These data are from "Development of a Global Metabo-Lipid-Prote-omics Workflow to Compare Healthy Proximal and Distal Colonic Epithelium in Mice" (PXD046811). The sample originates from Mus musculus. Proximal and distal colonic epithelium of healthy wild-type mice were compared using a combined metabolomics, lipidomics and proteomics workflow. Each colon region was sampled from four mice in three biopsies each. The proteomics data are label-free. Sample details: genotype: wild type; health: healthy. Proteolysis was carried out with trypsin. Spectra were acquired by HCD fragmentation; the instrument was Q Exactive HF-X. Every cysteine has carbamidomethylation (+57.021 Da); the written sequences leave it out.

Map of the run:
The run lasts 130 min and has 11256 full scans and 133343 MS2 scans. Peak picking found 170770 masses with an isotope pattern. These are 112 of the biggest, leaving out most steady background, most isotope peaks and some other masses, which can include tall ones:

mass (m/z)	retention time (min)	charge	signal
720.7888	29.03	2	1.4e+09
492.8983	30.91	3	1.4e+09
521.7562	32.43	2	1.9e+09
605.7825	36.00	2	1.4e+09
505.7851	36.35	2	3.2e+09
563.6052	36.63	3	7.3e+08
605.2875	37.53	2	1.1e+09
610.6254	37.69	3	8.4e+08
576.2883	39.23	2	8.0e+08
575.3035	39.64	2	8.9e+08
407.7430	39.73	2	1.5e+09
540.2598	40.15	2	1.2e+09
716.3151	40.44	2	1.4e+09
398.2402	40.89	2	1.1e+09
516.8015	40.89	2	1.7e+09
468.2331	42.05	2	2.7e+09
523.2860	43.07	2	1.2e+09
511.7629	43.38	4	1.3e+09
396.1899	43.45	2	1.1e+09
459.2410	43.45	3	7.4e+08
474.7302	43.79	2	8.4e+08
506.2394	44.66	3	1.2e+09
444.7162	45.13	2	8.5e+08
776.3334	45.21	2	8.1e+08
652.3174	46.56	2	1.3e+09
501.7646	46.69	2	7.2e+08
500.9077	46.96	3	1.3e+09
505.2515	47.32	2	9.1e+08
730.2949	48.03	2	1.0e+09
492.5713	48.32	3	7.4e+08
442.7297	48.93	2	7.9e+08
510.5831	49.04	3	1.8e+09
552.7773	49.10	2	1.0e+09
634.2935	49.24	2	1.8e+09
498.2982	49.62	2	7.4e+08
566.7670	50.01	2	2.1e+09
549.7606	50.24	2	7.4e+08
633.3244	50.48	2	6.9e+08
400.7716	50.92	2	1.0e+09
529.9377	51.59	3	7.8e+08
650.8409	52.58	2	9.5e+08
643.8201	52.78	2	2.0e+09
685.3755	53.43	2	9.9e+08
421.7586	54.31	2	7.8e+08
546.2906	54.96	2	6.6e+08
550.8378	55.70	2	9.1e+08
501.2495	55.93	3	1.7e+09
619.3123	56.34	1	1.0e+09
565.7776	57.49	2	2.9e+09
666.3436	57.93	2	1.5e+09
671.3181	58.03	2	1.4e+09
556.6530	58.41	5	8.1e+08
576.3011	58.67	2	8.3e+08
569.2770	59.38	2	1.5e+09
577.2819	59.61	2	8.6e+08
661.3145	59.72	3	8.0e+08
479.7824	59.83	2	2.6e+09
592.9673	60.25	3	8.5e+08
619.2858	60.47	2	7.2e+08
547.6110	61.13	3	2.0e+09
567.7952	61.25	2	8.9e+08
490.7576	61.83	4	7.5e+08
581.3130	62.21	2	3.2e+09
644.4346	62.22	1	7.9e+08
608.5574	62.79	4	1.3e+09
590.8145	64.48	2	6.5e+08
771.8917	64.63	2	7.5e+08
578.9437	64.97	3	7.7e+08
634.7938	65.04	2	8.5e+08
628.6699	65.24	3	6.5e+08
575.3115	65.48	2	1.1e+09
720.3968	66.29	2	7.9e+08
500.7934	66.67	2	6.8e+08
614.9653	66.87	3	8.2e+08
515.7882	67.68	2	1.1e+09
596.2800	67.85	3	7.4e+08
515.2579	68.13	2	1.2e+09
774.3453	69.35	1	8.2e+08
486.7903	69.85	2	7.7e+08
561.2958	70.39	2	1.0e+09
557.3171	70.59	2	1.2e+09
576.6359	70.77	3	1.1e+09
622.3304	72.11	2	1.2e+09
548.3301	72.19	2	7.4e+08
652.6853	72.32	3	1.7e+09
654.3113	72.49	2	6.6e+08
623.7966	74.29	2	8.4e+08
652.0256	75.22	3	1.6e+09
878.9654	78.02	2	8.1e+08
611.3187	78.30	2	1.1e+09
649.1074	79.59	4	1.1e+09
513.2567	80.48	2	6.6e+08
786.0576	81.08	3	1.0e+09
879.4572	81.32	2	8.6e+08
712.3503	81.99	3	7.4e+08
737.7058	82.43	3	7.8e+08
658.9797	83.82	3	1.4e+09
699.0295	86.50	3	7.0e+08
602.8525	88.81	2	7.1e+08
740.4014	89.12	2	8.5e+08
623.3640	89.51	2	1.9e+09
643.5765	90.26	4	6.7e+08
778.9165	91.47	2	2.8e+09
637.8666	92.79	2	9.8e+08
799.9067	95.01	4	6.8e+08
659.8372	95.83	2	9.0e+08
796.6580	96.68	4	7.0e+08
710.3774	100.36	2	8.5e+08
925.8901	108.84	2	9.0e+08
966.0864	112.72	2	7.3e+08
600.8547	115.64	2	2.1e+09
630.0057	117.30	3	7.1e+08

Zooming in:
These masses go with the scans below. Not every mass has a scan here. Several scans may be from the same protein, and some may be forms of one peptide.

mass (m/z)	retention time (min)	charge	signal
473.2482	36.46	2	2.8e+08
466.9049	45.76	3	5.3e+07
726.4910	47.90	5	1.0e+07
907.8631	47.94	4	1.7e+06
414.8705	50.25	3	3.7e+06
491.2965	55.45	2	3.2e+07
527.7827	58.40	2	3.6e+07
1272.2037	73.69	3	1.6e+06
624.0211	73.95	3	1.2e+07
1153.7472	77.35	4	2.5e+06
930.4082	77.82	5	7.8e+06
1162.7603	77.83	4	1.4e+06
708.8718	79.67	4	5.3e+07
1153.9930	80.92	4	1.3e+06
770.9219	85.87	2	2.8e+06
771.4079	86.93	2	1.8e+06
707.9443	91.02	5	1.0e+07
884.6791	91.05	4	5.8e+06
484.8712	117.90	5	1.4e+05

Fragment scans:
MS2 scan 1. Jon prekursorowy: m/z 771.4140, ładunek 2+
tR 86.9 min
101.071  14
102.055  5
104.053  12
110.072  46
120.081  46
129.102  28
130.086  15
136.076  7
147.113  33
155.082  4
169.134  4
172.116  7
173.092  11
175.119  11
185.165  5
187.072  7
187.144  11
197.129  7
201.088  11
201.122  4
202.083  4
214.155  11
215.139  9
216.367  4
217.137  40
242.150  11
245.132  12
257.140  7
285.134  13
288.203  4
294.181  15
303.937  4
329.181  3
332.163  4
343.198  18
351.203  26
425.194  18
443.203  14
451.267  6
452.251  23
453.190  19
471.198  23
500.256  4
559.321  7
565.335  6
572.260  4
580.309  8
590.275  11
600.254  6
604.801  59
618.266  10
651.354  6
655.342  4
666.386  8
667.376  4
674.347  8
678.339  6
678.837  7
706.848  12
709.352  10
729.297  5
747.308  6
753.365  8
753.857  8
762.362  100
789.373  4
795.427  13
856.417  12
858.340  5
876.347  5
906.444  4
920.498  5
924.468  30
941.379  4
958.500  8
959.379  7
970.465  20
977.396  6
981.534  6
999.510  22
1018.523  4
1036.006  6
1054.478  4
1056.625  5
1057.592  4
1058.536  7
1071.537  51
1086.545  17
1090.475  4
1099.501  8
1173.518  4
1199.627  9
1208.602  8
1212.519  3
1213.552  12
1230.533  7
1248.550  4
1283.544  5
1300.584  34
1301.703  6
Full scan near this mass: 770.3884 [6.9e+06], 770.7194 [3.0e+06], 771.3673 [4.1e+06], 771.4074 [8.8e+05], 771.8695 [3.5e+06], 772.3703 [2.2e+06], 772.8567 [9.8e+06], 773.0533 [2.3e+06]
Top candidate: TLQISPLDN[+0.9840]GDLVR
Probability: 85%
From: Tyrosine-protein phosphatase non-receptor type 6 (Ptpn6, P29351)
Marked peaks:
101.071	Imm-Q
175.119	y1
187.144	a2
197.129	b2-H2O
215.139	b2
343.198	b3
500.256	y9 2+
559.321	y5
655.342	y12-H2O 2+
674.347	y6
789.373	y7
999.510	y9
1086.545	y10
1199.627	y11

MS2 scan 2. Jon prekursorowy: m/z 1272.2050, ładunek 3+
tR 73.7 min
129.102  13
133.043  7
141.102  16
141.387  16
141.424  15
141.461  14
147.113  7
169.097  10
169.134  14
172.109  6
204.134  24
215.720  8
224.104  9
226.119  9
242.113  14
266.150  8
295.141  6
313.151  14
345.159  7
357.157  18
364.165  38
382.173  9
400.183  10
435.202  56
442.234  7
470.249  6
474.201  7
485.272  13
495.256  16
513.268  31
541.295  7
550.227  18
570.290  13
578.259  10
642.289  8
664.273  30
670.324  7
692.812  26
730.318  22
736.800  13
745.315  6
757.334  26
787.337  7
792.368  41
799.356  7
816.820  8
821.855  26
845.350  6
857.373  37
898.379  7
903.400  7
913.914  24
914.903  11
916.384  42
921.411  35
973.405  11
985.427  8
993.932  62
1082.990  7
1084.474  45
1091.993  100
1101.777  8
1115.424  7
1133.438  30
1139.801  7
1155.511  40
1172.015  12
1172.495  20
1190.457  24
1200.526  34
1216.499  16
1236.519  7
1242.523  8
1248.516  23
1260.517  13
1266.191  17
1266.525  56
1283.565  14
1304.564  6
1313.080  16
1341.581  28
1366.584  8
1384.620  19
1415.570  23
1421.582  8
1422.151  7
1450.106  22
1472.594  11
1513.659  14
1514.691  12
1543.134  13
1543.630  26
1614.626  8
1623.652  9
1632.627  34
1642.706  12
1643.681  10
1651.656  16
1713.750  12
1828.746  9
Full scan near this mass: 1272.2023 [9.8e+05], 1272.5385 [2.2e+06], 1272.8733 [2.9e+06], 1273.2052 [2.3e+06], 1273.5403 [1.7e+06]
Top candidate: APGSSLGCGEGCGPQGCPVCLAEETQAYEKNDACGK
Probability: 99%
From: Mucin-2 (Fcgbp, E9Q9C6)
Marked peaks:
129.102	y1-H2O
133.043	Imm-C(cam)
141.102	a2
147.113	y1
169.097	b2
204.134	y2
224.104	internal PGS-H2O
226.119	b3
242.113	internal PGS
295.141	b4-H2O
313.151	b4
345.159	internal CLA
357.157	internal CPV
364.165	y3
382.173	b5-H2O
400.183	b5
435.202	y4
474.201	internal CLAE
485.272	a6
495.256	b6-H2O
513.268	b6
550.227	y5
570.290	b7
578.259	y10 2+
642.289	y11 2+
664.273	y6
670.324	internal PVCLAE
692.812	y12 2+
730.318	b8
757.334	y13 2+
787.337	b9
792.368	y7
821.855	y14 2+
857.373	y15 2+
898.379	b10-H2O
903.400	y8-H2O
913.914	y16 2+
916.384	b10
921.411	y8
973.405	b11
985.427	y17-NH3 2+
993.932	y17 2+
1082.990	y19-H2O 2+
1084.474	y9
1091.993	y19 2+
1115.424	b12-H2O
1133.438	b12
1155.511	y10
1172.015	y20 2+
1190.457	b13
1200.526	y21 2+
1248.516	y35 3+
1266.191	precursor-H2O 3+
1266.525	precursor-NH3 3+
1283.565	y11
1304.564	y23-NH3 2+
1313.080	y23 2+
1341.581	y24 2+
1384.620	y12
1415.570	b15
1450.106	y26 2+
1472.594	b16
1513.659	y13
1543.134	y28 2+
1543.630	y28 2+ isotope
1632.627	b17
1642.706	y14
1651.656	y30 2+
1713.750	y15
1828.746	b19

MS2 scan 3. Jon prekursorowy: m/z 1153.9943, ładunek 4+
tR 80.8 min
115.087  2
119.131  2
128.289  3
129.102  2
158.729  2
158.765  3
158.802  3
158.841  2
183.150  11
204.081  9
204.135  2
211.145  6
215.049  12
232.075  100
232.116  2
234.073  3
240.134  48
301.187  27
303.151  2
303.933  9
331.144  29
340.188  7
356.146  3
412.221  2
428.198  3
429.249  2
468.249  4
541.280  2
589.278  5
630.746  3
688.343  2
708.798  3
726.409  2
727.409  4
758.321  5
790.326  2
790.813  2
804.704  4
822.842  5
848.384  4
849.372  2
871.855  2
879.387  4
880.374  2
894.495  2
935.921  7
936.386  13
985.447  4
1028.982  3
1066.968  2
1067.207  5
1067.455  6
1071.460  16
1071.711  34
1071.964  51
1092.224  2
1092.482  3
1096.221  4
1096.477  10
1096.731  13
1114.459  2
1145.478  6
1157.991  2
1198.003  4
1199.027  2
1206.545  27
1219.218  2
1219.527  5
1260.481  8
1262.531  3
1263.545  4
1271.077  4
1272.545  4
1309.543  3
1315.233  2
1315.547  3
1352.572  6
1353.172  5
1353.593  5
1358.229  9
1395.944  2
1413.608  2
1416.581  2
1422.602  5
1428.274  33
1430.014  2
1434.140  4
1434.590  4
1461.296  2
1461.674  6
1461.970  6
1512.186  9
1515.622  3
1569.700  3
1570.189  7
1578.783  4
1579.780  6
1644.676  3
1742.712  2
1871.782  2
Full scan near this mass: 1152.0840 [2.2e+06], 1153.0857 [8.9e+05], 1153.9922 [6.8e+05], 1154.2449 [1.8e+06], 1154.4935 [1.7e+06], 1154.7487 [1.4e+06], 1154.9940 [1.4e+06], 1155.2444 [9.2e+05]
Top candidate: ACVPIEQCGCYHN[+0.9840]GVYYEPEESVLIENCQQHCVCQPGK
Probability: 75%
Other possibilities: ACVPIEQCGCYHNGVYYEPEESVLIENCQQHCVCQPGK picked at isotope +1 20%
A deamidated peptide is hard to tell from a heavier isotope of the unmodified one.
From: Mucin-2 (Fcgbp, E9Q9C6)
Marked peaks under the best match:
129.102	y1-H2O
183.150	internal PI-CO
204.081	a2
204.135	y2
211.145	internal PI
232.075	b2
301.187	y3
303.151	a3
331.144	b3
340.188	internal PIE
356.146	internal EPE
412.221	y4-NH3
428.198	b4
429.249	y4
468.249	internal PIEQ
541.280	b5
589.278	y5
688.343	y6
758.321	y12 2+
804.704	y20 3+
822.842	y13 2+
848.384	y7
879.387	y14 2+
935.921	y15 2+
985.447	y8
1028.982	y17 2+
1071.460	y35 4+
1071.711	y35 4+ isotope
1071.964	y35 4+ 2nd isotope
1092.482	y27 3+
1096.477	y9-NH3
1157.991	y19 2+
1206.545	y20 2+
1262.531	y21-NH3 2+
1271.077	y21 2+
1272.545	y31 3+
1315.233	y32 3+
1352.572	y22 2+
1358.229	y33 3+
1395.944	y34 3+
1428.274	y35 3+
1434.140	y23 2+
1461.296	y36 3+
1512.186	y25 2+
1515.622	y12
1569.700	y26 2+
1570.189	y26 2+ isotope
1644.676	y13

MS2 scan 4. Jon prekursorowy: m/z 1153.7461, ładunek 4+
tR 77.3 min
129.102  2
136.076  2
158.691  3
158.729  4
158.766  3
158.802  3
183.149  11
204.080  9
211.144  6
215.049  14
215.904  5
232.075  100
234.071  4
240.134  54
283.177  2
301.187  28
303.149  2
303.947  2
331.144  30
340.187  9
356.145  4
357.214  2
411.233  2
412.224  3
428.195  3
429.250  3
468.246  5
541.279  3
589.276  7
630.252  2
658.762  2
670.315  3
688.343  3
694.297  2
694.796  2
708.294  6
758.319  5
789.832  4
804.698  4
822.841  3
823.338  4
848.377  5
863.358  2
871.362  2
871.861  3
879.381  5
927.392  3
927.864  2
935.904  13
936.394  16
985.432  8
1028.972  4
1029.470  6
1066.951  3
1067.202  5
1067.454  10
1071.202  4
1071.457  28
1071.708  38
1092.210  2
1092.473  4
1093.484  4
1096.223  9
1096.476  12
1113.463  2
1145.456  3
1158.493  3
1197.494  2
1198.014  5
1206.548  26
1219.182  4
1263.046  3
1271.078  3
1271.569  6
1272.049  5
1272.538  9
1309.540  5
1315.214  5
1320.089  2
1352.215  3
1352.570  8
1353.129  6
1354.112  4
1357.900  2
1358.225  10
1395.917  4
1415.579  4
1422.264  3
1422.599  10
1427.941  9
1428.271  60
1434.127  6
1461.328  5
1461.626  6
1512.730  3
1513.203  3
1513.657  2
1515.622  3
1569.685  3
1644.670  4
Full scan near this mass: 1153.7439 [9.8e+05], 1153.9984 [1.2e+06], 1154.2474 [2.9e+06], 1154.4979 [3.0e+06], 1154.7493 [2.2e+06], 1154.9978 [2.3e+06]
Top candidate: ACVPIEQCGCYHNGVYYEPEESVLIENCQQHCVCQPGK
Probability: 99%
From: Mucin-2 (Fcgbp, E9Q9C6)
Marked peaks:
129.102	y1-H2O
136.076	Imm-Y
183.149	internal PI-CO
204.080	a2
211.144	internal PI
232.075	b2
283.177	y3-H2O
301.187	y3
303.149	a3
331.144	b3
340.187	internal PIE
356.145	internal EPE
411.233	y4-H2O
412.224	y4-NH3
428.195	b4
429.250	y4
468.246	internal PIEQ
541.279	b5
589.276	y5
670.315	b6
688.343	y6
758.319	y12 2+
804.698	y20 3+
822.841	y13 2+
823.338	y13 2+ isotope
848.377	y7
879.381	y14 2+
985.432	y8
1028.972	y17 2+
1029.470	y17 2+ isotope
1093.484	y18 2+
1096.476	y9-NH3
1198.014	y20-NH3 2+
1206.548	y20 2+
1271.078	y21 2+
1271.569	y21 2+ isotope
1357.900	y33 3+
1358.225	y33 3+ isotope
1427.941	y35 3+
1434.127	y23 2+
1515.622	y12
1644.670	y13

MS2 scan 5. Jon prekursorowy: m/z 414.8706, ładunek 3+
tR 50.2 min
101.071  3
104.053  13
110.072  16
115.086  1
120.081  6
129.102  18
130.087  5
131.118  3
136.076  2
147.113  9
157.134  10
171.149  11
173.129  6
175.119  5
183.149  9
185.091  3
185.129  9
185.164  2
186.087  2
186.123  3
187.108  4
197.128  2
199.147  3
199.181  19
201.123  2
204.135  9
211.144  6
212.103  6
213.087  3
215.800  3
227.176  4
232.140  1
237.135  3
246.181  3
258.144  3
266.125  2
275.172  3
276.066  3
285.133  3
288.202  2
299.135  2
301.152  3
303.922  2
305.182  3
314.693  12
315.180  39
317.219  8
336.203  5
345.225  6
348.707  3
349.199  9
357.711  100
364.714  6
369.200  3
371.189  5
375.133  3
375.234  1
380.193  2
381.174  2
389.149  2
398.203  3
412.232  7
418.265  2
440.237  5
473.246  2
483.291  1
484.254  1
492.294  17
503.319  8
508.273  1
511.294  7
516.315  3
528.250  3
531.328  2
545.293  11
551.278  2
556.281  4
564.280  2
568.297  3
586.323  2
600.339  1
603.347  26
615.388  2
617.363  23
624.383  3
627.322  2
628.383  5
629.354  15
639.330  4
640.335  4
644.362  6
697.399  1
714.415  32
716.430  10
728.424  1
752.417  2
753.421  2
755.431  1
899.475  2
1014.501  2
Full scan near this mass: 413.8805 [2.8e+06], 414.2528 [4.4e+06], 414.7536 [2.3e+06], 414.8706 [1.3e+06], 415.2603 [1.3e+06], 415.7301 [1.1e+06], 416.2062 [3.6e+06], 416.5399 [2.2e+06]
Top candidate: MPDGSMLVHQK
Probability: 90%
From: Mucin-2 (Fcgbp, E9Q9C6)
Marked peaks:
101.071	Imm-Q
104.053	Imm-M
110.072	Imm-H
129.102	y1-H2O
130.087	y1-NH3
147.113	y1
258.144	y2-NH3
275.172	y2
371.189	y10 3+
412.232	y3
511.294	y4
556.281	y10 2+
624.383	y5
755.431	y6
899.475	y8
1014.501	y9
Likely interfering peptide: LCDVLAQAGHR (3+, m/z 413.88): y1 175.119, y3 369.200, b3 389.149, y4 440.237, y5 568.297, y6 639.330, y7 752.417

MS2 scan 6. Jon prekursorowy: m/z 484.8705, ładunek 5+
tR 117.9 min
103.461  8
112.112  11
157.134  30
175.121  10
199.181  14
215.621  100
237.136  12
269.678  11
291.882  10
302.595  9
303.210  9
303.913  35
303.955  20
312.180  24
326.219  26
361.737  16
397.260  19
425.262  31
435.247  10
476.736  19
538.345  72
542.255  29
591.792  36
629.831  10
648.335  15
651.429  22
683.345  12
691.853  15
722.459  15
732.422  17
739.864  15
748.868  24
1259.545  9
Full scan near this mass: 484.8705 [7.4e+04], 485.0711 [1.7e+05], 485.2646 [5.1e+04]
Top candidate: EINHPELHMVLSNLAAILIHR
Probability: 90%
From: Tetratricopeptide repeat protein 19, mitochondrial (Ttc19, Q8CC21)
Marked peaks:
175.121	y1
269.678	y4 2+
312.180	y2
326.219	y5 2+
361.737	y6 2+
397.260	y7 2+
425.262	y3
476.736	b8-H2O 2+
538.345	y4
542.255	b9-H2O 2+
591.792	b10-H2O 2+
648.335	b11-H2O 2+
651.429	y5
691.853	b12-H2O 2+
722.459	y6
748.868	b13-H2O 2+

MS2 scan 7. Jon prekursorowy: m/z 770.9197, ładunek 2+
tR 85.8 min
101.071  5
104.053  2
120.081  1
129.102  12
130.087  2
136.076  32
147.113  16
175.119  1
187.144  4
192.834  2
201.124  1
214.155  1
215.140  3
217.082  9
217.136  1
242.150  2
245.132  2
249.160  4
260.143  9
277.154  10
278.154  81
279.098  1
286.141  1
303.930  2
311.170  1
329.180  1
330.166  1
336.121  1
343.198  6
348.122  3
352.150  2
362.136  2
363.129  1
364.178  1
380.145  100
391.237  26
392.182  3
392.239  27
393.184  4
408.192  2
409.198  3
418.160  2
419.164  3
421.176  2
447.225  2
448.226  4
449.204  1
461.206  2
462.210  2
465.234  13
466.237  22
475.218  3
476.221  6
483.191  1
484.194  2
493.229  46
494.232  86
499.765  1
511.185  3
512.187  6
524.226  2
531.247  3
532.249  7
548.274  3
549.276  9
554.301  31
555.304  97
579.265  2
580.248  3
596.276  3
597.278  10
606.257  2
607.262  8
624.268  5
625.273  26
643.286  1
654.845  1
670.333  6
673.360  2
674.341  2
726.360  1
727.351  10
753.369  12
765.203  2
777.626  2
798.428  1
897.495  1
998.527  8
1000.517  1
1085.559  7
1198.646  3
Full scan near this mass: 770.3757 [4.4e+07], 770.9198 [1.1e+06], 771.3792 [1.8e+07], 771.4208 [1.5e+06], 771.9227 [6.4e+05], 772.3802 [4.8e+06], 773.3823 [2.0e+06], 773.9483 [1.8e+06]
Relative to scan 1, the neutral mass is about 0.99 Da lighter. Recurring here: scan 1's b2, b3 and y1. Moved by the same mass, divided by the ion's charge: scan 1's y6 to 673.360, y9 to 998.527, y9 2+ to 499.765, y10 to 1085.559, y11 to 1198.646.
Top candidate: TLQISPLDNGDLVR
Probability: 90%
From: Tyrosine-protein phosphatase non-receptor type 6 (Ptpn6, P29351)
Marked peaks:
101.071	Imm-Q
175.119	y1
187.144	a2
215.140	b2
343.198	b3
499.765	y9 2+
654.845	y12-H2O 2+
673.360	y6
998.527	y9
1085.559	y10
1198.646	y11

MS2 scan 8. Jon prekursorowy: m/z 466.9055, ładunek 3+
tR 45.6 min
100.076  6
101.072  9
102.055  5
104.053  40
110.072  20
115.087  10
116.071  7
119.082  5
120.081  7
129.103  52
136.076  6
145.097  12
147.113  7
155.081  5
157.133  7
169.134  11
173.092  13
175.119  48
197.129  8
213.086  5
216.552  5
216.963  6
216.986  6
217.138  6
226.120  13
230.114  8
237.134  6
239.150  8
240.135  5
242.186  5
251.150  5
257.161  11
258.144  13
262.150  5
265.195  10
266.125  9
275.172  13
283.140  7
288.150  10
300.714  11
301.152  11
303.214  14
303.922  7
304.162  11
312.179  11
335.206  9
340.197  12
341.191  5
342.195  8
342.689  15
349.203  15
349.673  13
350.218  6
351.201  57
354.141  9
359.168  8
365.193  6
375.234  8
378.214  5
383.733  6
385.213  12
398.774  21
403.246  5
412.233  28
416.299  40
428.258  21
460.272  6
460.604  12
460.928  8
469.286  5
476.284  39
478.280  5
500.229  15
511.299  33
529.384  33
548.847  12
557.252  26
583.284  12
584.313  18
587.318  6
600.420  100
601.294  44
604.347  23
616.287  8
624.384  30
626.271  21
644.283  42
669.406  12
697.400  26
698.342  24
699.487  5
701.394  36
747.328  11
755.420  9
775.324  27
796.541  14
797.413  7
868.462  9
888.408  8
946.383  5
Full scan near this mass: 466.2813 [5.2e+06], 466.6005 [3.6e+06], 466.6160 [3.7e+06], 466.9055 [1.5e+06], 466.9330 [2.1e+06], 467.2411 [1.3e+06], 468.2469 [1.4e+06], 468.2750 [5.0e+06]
Compared with scan 5, this peptide measures about 156.10 Da heavier. Shared peaks include that scan's y1, y2, y3, y4, y5 and y6.
Top candidate: RMPDGSMLVHQK
Probability: 99%
From: Mucin-2 (Fcgbp, E9Q9C6)
Marked peaks:
101.072	Imm-Q
104.053	Imm-M
110.072	Imm-H
129.103	y1-H2O
147.113	y1
257.161	y2-H2O
258.144	y2-NH3
275.172	y2
288.150	b2
350.218	internal LVH
365.193	internal VHQ
378.214	y6 2+
412.233	y3
478.280	internal LVHQ
500.229	b4
511.299	y4
557.252	b5
616.287	a6
624.384	y5
626.271	b6-H2O
644.283	b6
747.328	a7
755.420	y6
775.324	b7
888.408	b8
Likely interfering peptide: ATQKGDPVAILKR (3+, m/z 466.28): b2 173.092, y1 175.119, b3 301.152, y2 303.214, y3 416.299, y4 529.384, y5 600.420, b6 601.294, y6 699.487, y7 796.541, b8 797.413

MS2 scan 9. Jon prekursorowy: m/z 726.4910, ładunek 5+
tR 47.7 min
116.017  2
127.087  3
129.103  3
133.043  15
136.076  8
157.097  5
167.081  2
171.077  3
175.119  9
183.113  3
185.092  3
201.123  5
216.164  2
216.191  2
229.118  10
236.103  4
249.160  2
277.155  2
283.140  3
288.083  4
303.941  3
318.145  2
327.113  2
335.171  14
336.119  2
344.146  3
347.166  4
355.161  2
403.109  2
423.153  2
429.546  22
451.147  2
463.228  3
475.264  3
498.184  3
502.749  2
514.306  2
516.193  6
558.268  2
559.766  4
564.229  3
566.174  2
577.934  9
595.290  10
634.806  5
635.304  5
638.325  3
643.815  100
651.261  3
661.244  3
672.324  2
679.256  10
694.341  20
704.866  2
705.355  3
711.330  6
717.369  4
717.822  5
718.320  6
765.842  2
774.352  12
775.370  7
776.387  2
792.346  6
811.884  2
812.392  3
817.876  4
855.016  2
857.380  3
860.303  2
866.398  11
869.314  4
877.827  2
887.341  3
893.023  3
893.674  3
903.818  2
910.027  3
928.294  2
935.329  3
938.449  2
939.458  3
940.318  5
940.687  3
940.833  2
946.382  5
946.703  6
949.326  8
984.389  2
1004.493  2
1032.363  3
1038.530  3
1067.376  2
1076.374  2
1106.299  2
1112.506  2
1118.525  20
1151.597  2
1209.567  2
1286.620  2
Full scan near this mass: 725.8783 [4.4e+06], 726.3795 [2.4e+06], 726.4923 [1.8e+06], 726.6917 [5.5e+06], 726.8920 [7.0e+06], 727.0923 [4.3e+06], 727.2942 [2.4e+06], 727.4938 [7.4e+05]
Top candidate: LDDGDYLCDDGCHNSCPSCTPGQTQHYKGDR
Probability: 99%
From: Mucin-2 (Fcgbp, E9Q9C6)
Marked peaks:
133.043	Imm-C(cam)
136.076	Imm-Y
157.097	internal PS-CO
167.081	internal PS-H2O
175.119	y1
185.092	internal PS
201.123	a2
229.118	b2
249.160	internal YL-CO
277.155	internal YL
283.140	internal PGQ
288.083	internal DDG
336.119	internal GDY
344.146	b3
347.166	y3
403.109	internal DDGD
429.546	y11 3+
451.147	internal DGDY
463.228	y12 3+
475.264	y4
498.184	b5-H2O
502.749	y8 2+
516.193	b5
558.268	y9-NH3 2+
577.934	y15 3+
595.290	y10 2+
634.806	y11-H2O 2+
635.304	y11-NH3 2+
638.325	y5
643.815	y11 2+
651.261	a6
661.244	b6-H2O
679.256	b6
694.341	y12 2+
765.842	y13-NH3 2+
774.352	y13 2+
792.346	b7
817.876	y14 2+
860.303	b15-H2O 2+
866.398	y15 2+
869.314	b15 2+
893.023	y23 3+
940.318	b16-H2O 2+
949.326	b16 2+
1004.493	y8
1032.363	b18-H2O 2+
1286.620	y11

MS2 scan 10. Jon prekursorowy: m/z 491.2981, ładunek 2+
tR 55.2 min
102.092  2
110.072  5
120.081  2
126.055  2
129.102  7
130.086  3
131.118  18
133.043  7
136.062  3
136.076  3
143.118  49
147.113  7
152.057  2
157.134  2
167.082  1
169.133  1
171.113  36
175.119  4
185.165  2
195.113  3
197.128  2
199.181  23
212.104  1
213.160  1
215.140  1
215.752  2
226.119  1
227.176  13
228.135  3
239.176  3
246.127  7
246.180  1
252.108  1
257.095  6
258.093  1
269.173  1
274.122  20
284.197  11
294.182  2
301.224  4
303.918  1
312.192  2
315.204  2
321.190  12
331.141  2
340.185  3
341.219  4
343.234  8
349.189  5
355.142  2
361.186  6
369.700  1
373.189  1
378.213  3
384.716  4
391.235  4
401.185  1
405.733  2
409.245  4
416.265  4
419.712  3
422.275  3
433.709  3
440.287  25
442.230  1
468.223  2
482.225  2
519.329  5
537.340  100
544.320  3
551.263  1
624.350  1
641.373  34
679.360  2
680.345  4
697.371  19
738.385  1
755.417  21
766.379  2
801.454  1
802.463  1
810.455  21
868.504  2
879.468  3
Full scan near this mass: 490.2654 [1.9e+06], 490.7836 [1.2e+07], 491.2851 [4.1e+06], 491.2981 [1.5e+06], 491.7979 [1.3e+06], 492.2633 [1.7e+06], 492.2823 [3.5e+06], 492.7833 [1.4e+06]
Top candidate: LLNPQGAIR
Probability: 99%
From: Mucin-2 (Fcgbp, E9Q9C6)
Marked peaks:
175.119	y1
199.181	a2
227.176	b2
321.190	y6 2+
341.219	b3
369.700	y7-NH3 2+
378.213	y7 2+
416.265	y4
544.320	y5
624.350	y6-NH3
641.373	y6
738.385	y7-NH3
755.417	y7
868.504	y8
Likely interfering peptide: AVLCPPPVK (2+, m/z 490.78): y1 147.113, b2 171.113, y2 246.180, b3 284.197, y3 343.234, y4 440.287, y5 537.340, y6 697.371, y7 810.455

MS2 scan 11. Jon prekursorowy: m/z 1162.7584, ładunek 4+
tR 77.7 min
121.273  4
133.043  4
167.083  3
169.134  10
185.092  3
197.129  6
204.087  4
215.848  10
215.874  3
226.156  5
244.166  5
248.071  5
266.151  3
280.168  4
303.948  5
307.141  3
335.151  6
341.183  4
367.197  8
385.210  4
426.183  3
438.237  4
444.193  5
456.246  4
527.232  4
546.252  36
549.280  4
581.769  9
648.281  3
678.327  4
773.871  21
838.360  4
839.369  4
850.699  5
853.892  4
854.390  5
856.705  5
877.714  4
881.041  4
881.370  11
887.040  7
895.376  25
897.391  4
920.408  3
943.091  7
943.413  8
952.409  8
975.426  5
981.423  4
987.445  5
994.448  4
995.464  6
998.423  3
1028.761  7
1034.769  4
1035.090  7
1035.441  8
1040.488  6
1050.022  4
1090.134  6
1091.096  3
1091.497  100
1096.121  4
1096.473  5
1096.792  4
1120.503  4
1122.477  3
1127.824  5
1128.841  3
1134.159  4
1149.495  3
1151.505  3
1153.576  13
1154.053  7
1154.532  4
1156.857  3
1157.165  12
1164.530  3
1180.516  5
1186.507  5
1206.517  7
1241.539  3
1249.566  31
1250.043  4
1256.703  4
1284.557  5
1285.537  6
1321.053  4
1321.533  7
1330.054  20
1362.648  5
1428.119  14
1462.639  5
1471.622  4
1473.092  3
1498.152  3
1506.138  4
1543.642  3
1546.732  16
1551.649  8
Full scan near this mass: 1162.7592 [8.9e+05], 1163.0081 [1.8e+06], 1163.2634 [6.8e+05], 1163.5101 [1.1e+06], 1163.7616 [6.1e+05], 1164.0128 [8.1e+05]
Top candidate: KPDFCPLQCPAHSHYQLCGDSCPVSCPSLSAPVGCETICR
Probability: 98%
From: Mucin-2 (Fcgbp, E9Q9C6)
Marked peaks:
133.043	Imm-C(cam)
167.083	internal PS-H2O
169.134	internal PV-CO
185.092	internal PS
197.129	internal PV
226.156	b2
248.071	internal SC
335.151	y2
341.183	b3
385.210	internal PSLS
444.193	internal SCPV
456.246	internal PSLSA
546.252	y9 2+
549.280	y4
581.769	y10 2+
648.281	b5
678.327	y5
773.871	y14 2+
838.360	y6
853.892	y15 2+
854.390	y15 2+ isotope
887.040	b22 3+
895.376	y7
897.391	y16 2+
952.409	b24 3+
975.426	b16-NH3 2+
981.423	b25 3+
994.448	y8
995.464	y18 2+
1034.769	b26 3+
1040.488	b17 2+
1091.497	y9
1096.121	b28 3+
1120.503	b18 2+
1186.507	b31 3+
1206.517	b20 2+
1241.539	b21-NH3 2+
1249.566	y11
1250.043	b21 2+
1321.053	b22-H2O 2+
1321.533	b22-NH3 2+
1330.054	b22 2+
1362.648	y12
1428.119	b24 2+
1462.639	b25-H2O 2+
1471.622	b25 2+
1546.732	y14
1551.649	b26 2+

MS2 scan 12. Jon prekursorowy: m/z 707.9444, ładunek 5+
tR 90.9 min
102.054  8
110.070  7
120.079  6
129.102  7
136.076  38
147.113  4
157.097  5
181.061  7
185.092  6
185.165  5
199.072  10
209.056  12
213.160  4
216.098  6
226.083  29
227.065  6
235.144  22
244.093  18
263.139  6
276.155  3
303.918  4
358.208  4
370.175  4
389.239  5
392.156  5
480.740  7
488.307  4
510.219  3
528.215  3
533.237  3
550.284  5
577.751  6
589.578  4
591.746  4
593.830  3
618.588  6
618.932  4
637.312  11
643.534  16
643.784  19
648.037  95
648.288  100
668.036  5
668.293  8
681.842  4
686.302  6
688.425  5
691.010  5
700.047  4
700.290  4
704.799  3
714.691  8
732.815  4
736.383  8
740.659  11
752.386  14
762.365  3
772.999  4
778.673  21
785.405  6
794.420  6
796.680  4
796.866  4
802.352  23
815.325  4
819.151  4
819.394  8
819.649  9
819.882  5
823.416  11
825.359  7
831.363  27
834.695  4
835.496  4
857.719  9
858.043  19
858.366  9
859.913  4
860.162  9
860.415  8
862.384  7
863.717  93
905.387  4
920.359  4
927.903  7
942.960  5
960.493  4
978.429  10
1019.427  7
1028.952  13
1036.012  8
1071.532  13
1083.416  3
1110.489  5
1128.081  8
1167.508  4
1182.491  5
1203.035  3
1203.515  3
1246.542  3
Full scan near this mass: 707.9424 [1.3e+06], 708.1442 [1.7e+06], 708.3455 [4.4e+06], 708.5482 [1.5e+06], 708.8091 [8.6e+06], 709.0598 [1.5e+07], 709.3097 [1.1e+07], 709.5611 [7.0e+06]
Top candidate: VYDLHGSCSYVLASVCHPKPGDEEFSIVLEK
Probability: 99%
From: Mucin-2 (Fcgbp, E9Q9C6)
Marked peaks:
102.054	Imm-E
110.070	Imm-H
120.079	Imm-F
129.102	y1-H2O
136.076	Imm-Y
147.113	y1
235.144	a2
263.139	b2
276.155	y2
389.239	y3
488.307	y4
510.219	b9 2+
591.746	b10 2+
681.842	y12 2+
688.425	y6
691.010	y18 3+
714.691	y19 3+
752.386	y20 3+
785.405	y21 3+
794.420	y14 2+
835.496	y7
942.960	y16 2+
1019.427	b9
1036.012	y18 2+
1071.532	y19 2+
1128.081	y20 2+
1182.491	b10
Likely interfering peptide: ENPSANYTTMMKEEMDHSVSPFMR (4+, m/z 708.81): b2 244.093, y4 550.284, y5 637.312, y6 736.383, y7 823.416

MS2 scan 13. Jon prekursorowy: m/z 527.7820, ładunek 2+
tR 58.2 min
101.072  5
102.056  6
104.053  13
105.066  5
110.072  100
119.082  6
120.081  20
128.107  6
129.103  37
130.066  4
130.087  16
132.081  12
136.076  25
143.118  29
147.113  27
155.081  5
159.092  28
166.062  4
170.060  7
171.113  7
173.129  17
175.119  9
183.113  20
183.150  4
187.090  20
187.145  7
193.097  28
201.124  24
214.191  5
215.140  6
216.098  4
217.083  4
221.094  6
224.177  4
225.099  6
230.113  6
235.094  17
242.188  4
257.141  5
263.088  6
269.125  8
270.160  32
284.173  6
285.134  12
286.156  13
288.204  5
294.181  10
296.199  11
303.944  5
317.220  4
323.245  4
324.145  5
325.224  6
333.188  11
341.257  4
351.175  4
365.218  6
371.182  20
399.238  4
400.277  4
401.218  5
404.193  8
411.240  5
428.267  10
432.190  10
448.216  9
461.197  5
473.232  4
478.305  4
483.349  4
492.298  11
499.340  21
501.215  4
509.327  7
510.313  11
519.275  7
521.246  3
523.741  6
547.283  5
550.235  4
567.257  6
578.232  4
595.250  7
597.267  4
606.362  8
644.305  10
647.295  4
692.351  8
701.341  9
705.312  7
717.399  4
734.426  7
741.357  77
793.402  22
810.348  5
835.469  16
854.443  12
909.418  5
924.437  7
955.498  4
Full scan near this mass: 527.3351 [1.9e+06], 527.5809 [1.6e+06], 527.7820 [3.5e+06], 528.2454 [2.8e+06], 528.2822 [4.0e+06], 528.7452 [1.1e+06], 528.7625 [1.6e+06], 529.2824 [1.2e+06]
Top candidate: VTIPGNYYK
Probability: 99%
From: Mucin-2 (Fcgbp, E9Q9C6)
Marked peaks:
129.103	y1-H2O
130.087	y1-NH3
136.076	Imm-Y
147.113	y1
173.129	a2
183.113	b2-H2O
201.124	b2
269.125	internal PGN
296.199	b3-H2O
371.182	y6 2+
432.190	internal PGNY
595.250	internal PGNYY
644.305	y5
741.357	y6
854.443	y7
955.498	y8
Likely interfering peptide: GYTQQLAFK (2+, m/z 528.28): b2 221.094, y2 294.181, y3 365.218, y4 478.305, y5 606.362, y7 835.469

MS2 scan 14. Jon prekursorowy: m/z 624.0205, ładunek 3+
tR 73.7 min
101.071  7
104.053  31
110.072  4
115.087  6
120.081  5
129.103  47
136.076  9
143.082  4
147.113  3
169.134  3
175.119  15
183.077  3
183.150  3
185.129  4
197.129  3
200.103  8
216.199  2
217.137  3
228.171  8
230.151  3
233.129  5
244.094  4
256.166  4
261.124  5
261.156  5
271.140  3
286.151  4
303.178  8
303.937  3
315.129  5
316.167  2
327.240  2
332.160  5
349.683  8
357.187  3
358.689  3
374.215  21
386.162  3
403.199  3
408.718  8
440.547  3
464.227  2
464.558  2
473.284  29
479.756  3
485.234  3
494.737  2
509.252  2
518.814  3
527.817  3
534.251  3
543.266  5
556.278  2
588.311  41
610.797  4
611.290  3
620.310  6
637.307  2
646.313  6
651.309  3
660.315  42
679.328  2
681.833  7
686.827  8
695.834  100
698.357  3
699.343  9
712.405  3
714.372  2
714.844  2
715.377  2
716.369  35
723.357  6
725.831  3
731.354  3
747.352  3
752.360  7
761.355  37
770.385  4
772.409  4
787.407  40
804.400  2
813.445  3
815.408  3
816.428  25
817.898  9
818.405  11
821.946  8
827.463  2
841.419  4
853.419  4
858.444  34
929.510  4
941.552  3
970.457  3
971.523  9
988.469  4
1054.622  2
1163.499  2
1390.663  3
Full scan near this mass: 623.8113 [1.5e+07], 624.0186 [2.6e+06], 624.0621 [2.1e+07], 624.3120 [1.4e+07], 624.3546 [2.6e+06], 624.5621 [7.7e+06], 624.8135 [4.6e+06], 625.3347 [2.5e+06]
Top candidate: VKVNGVDTKLPVMLDGGK
Probability: 90%
From: Mucin-2 (Fcgbp, E9Q9C6)
Marked peaks:
104.053	Imm-M
129.103	y1-H2O
147.113	y1
228.171	b2
261.156	y3
327.240	b3
408.718	y8 2+
518.814	b10-H2O 2+
527.817	b10 2+
620.310	y6
712.405	b7
772.409	y15 2+
813.445	b8
816.428	y8
821.946	y16 2+
929.510	y9
941.552	b9
1054.622	b10

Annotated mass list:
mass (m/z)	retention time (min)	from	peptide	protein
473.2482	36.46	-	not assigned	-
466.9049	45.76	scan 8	RMPDGSMLVHQK	Fcgbp
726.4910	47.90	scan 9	LDDGDYLCDDGCHNSCPSCTPGQTQHYKGDR	Fcgbp
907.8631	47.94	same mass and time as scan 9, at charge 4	LDDGDYLCDDGCHNSCPSCTPGQTQHYKGDR	Fcgbp
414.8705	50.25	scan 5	MPDGSMLVHQK	Fcgbp
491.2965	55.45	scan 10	LLNPQGAIR	Fcgbp
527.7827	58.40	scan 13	VTIPGNYYK	Fcgbp
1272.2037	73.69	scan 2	APGSSLGCGEGCGPQGCPVCLAEETQAYEKNDACGK	Fcgbp
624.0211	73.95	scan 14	VKVNGVDTKLPVMLDGGK	Fcgbp
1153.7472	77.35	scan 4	ACVPIEQCGCYHNGVYYEPEESVLIENCQQHCVCQPGK	Fcgbp
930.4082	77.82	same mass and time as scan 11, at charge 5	KPDFCPLQCPAHSHYQLCGDSCPVSCPSLSAPVGCETICR	Fcgbp
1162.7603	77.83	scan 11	KPDFCPLQCPAHSHYQLCGDSCPVSCPSLSAPVGCETICR	Fcgbp
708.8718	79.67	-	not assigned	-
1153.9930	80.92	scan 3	ACVPIEQCGCYHN[+0.9840]GVYYEPEESVLIENCQQHCVCQPGK (uncertain)	Fcgbp
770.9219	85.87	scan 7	TLQISPLDNGDLVR	Ptpn6
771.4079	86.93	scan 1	TLQISPLDN[+0.9840]GDLVR	Ptpn6
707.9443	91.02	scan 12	VYDLHGSCSYVLASVCHPKPGDEEFSIVLEK	Fcgbp
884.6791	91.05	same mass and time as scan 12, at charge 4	VYDLHGSCSYVLASVCHPKPGDEEFSIVLEK	Fcgbp
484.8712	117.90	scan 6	EINHPELHMVLSNLAAILIHR	Ttc19

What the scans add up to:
- Scans 2, 3, 4, 5, 8, 9, 10, 11, 12, 13 and 14: 10 peptides of Mucin-2 (Fcgbp, E9Q9C6). These scans cover residues 226-256, 665-673, 913-930, 960-968, 1158-1195, 1909-1948, 2049-2079, 2195-2230 and 2510-2521 of its 2583 residues.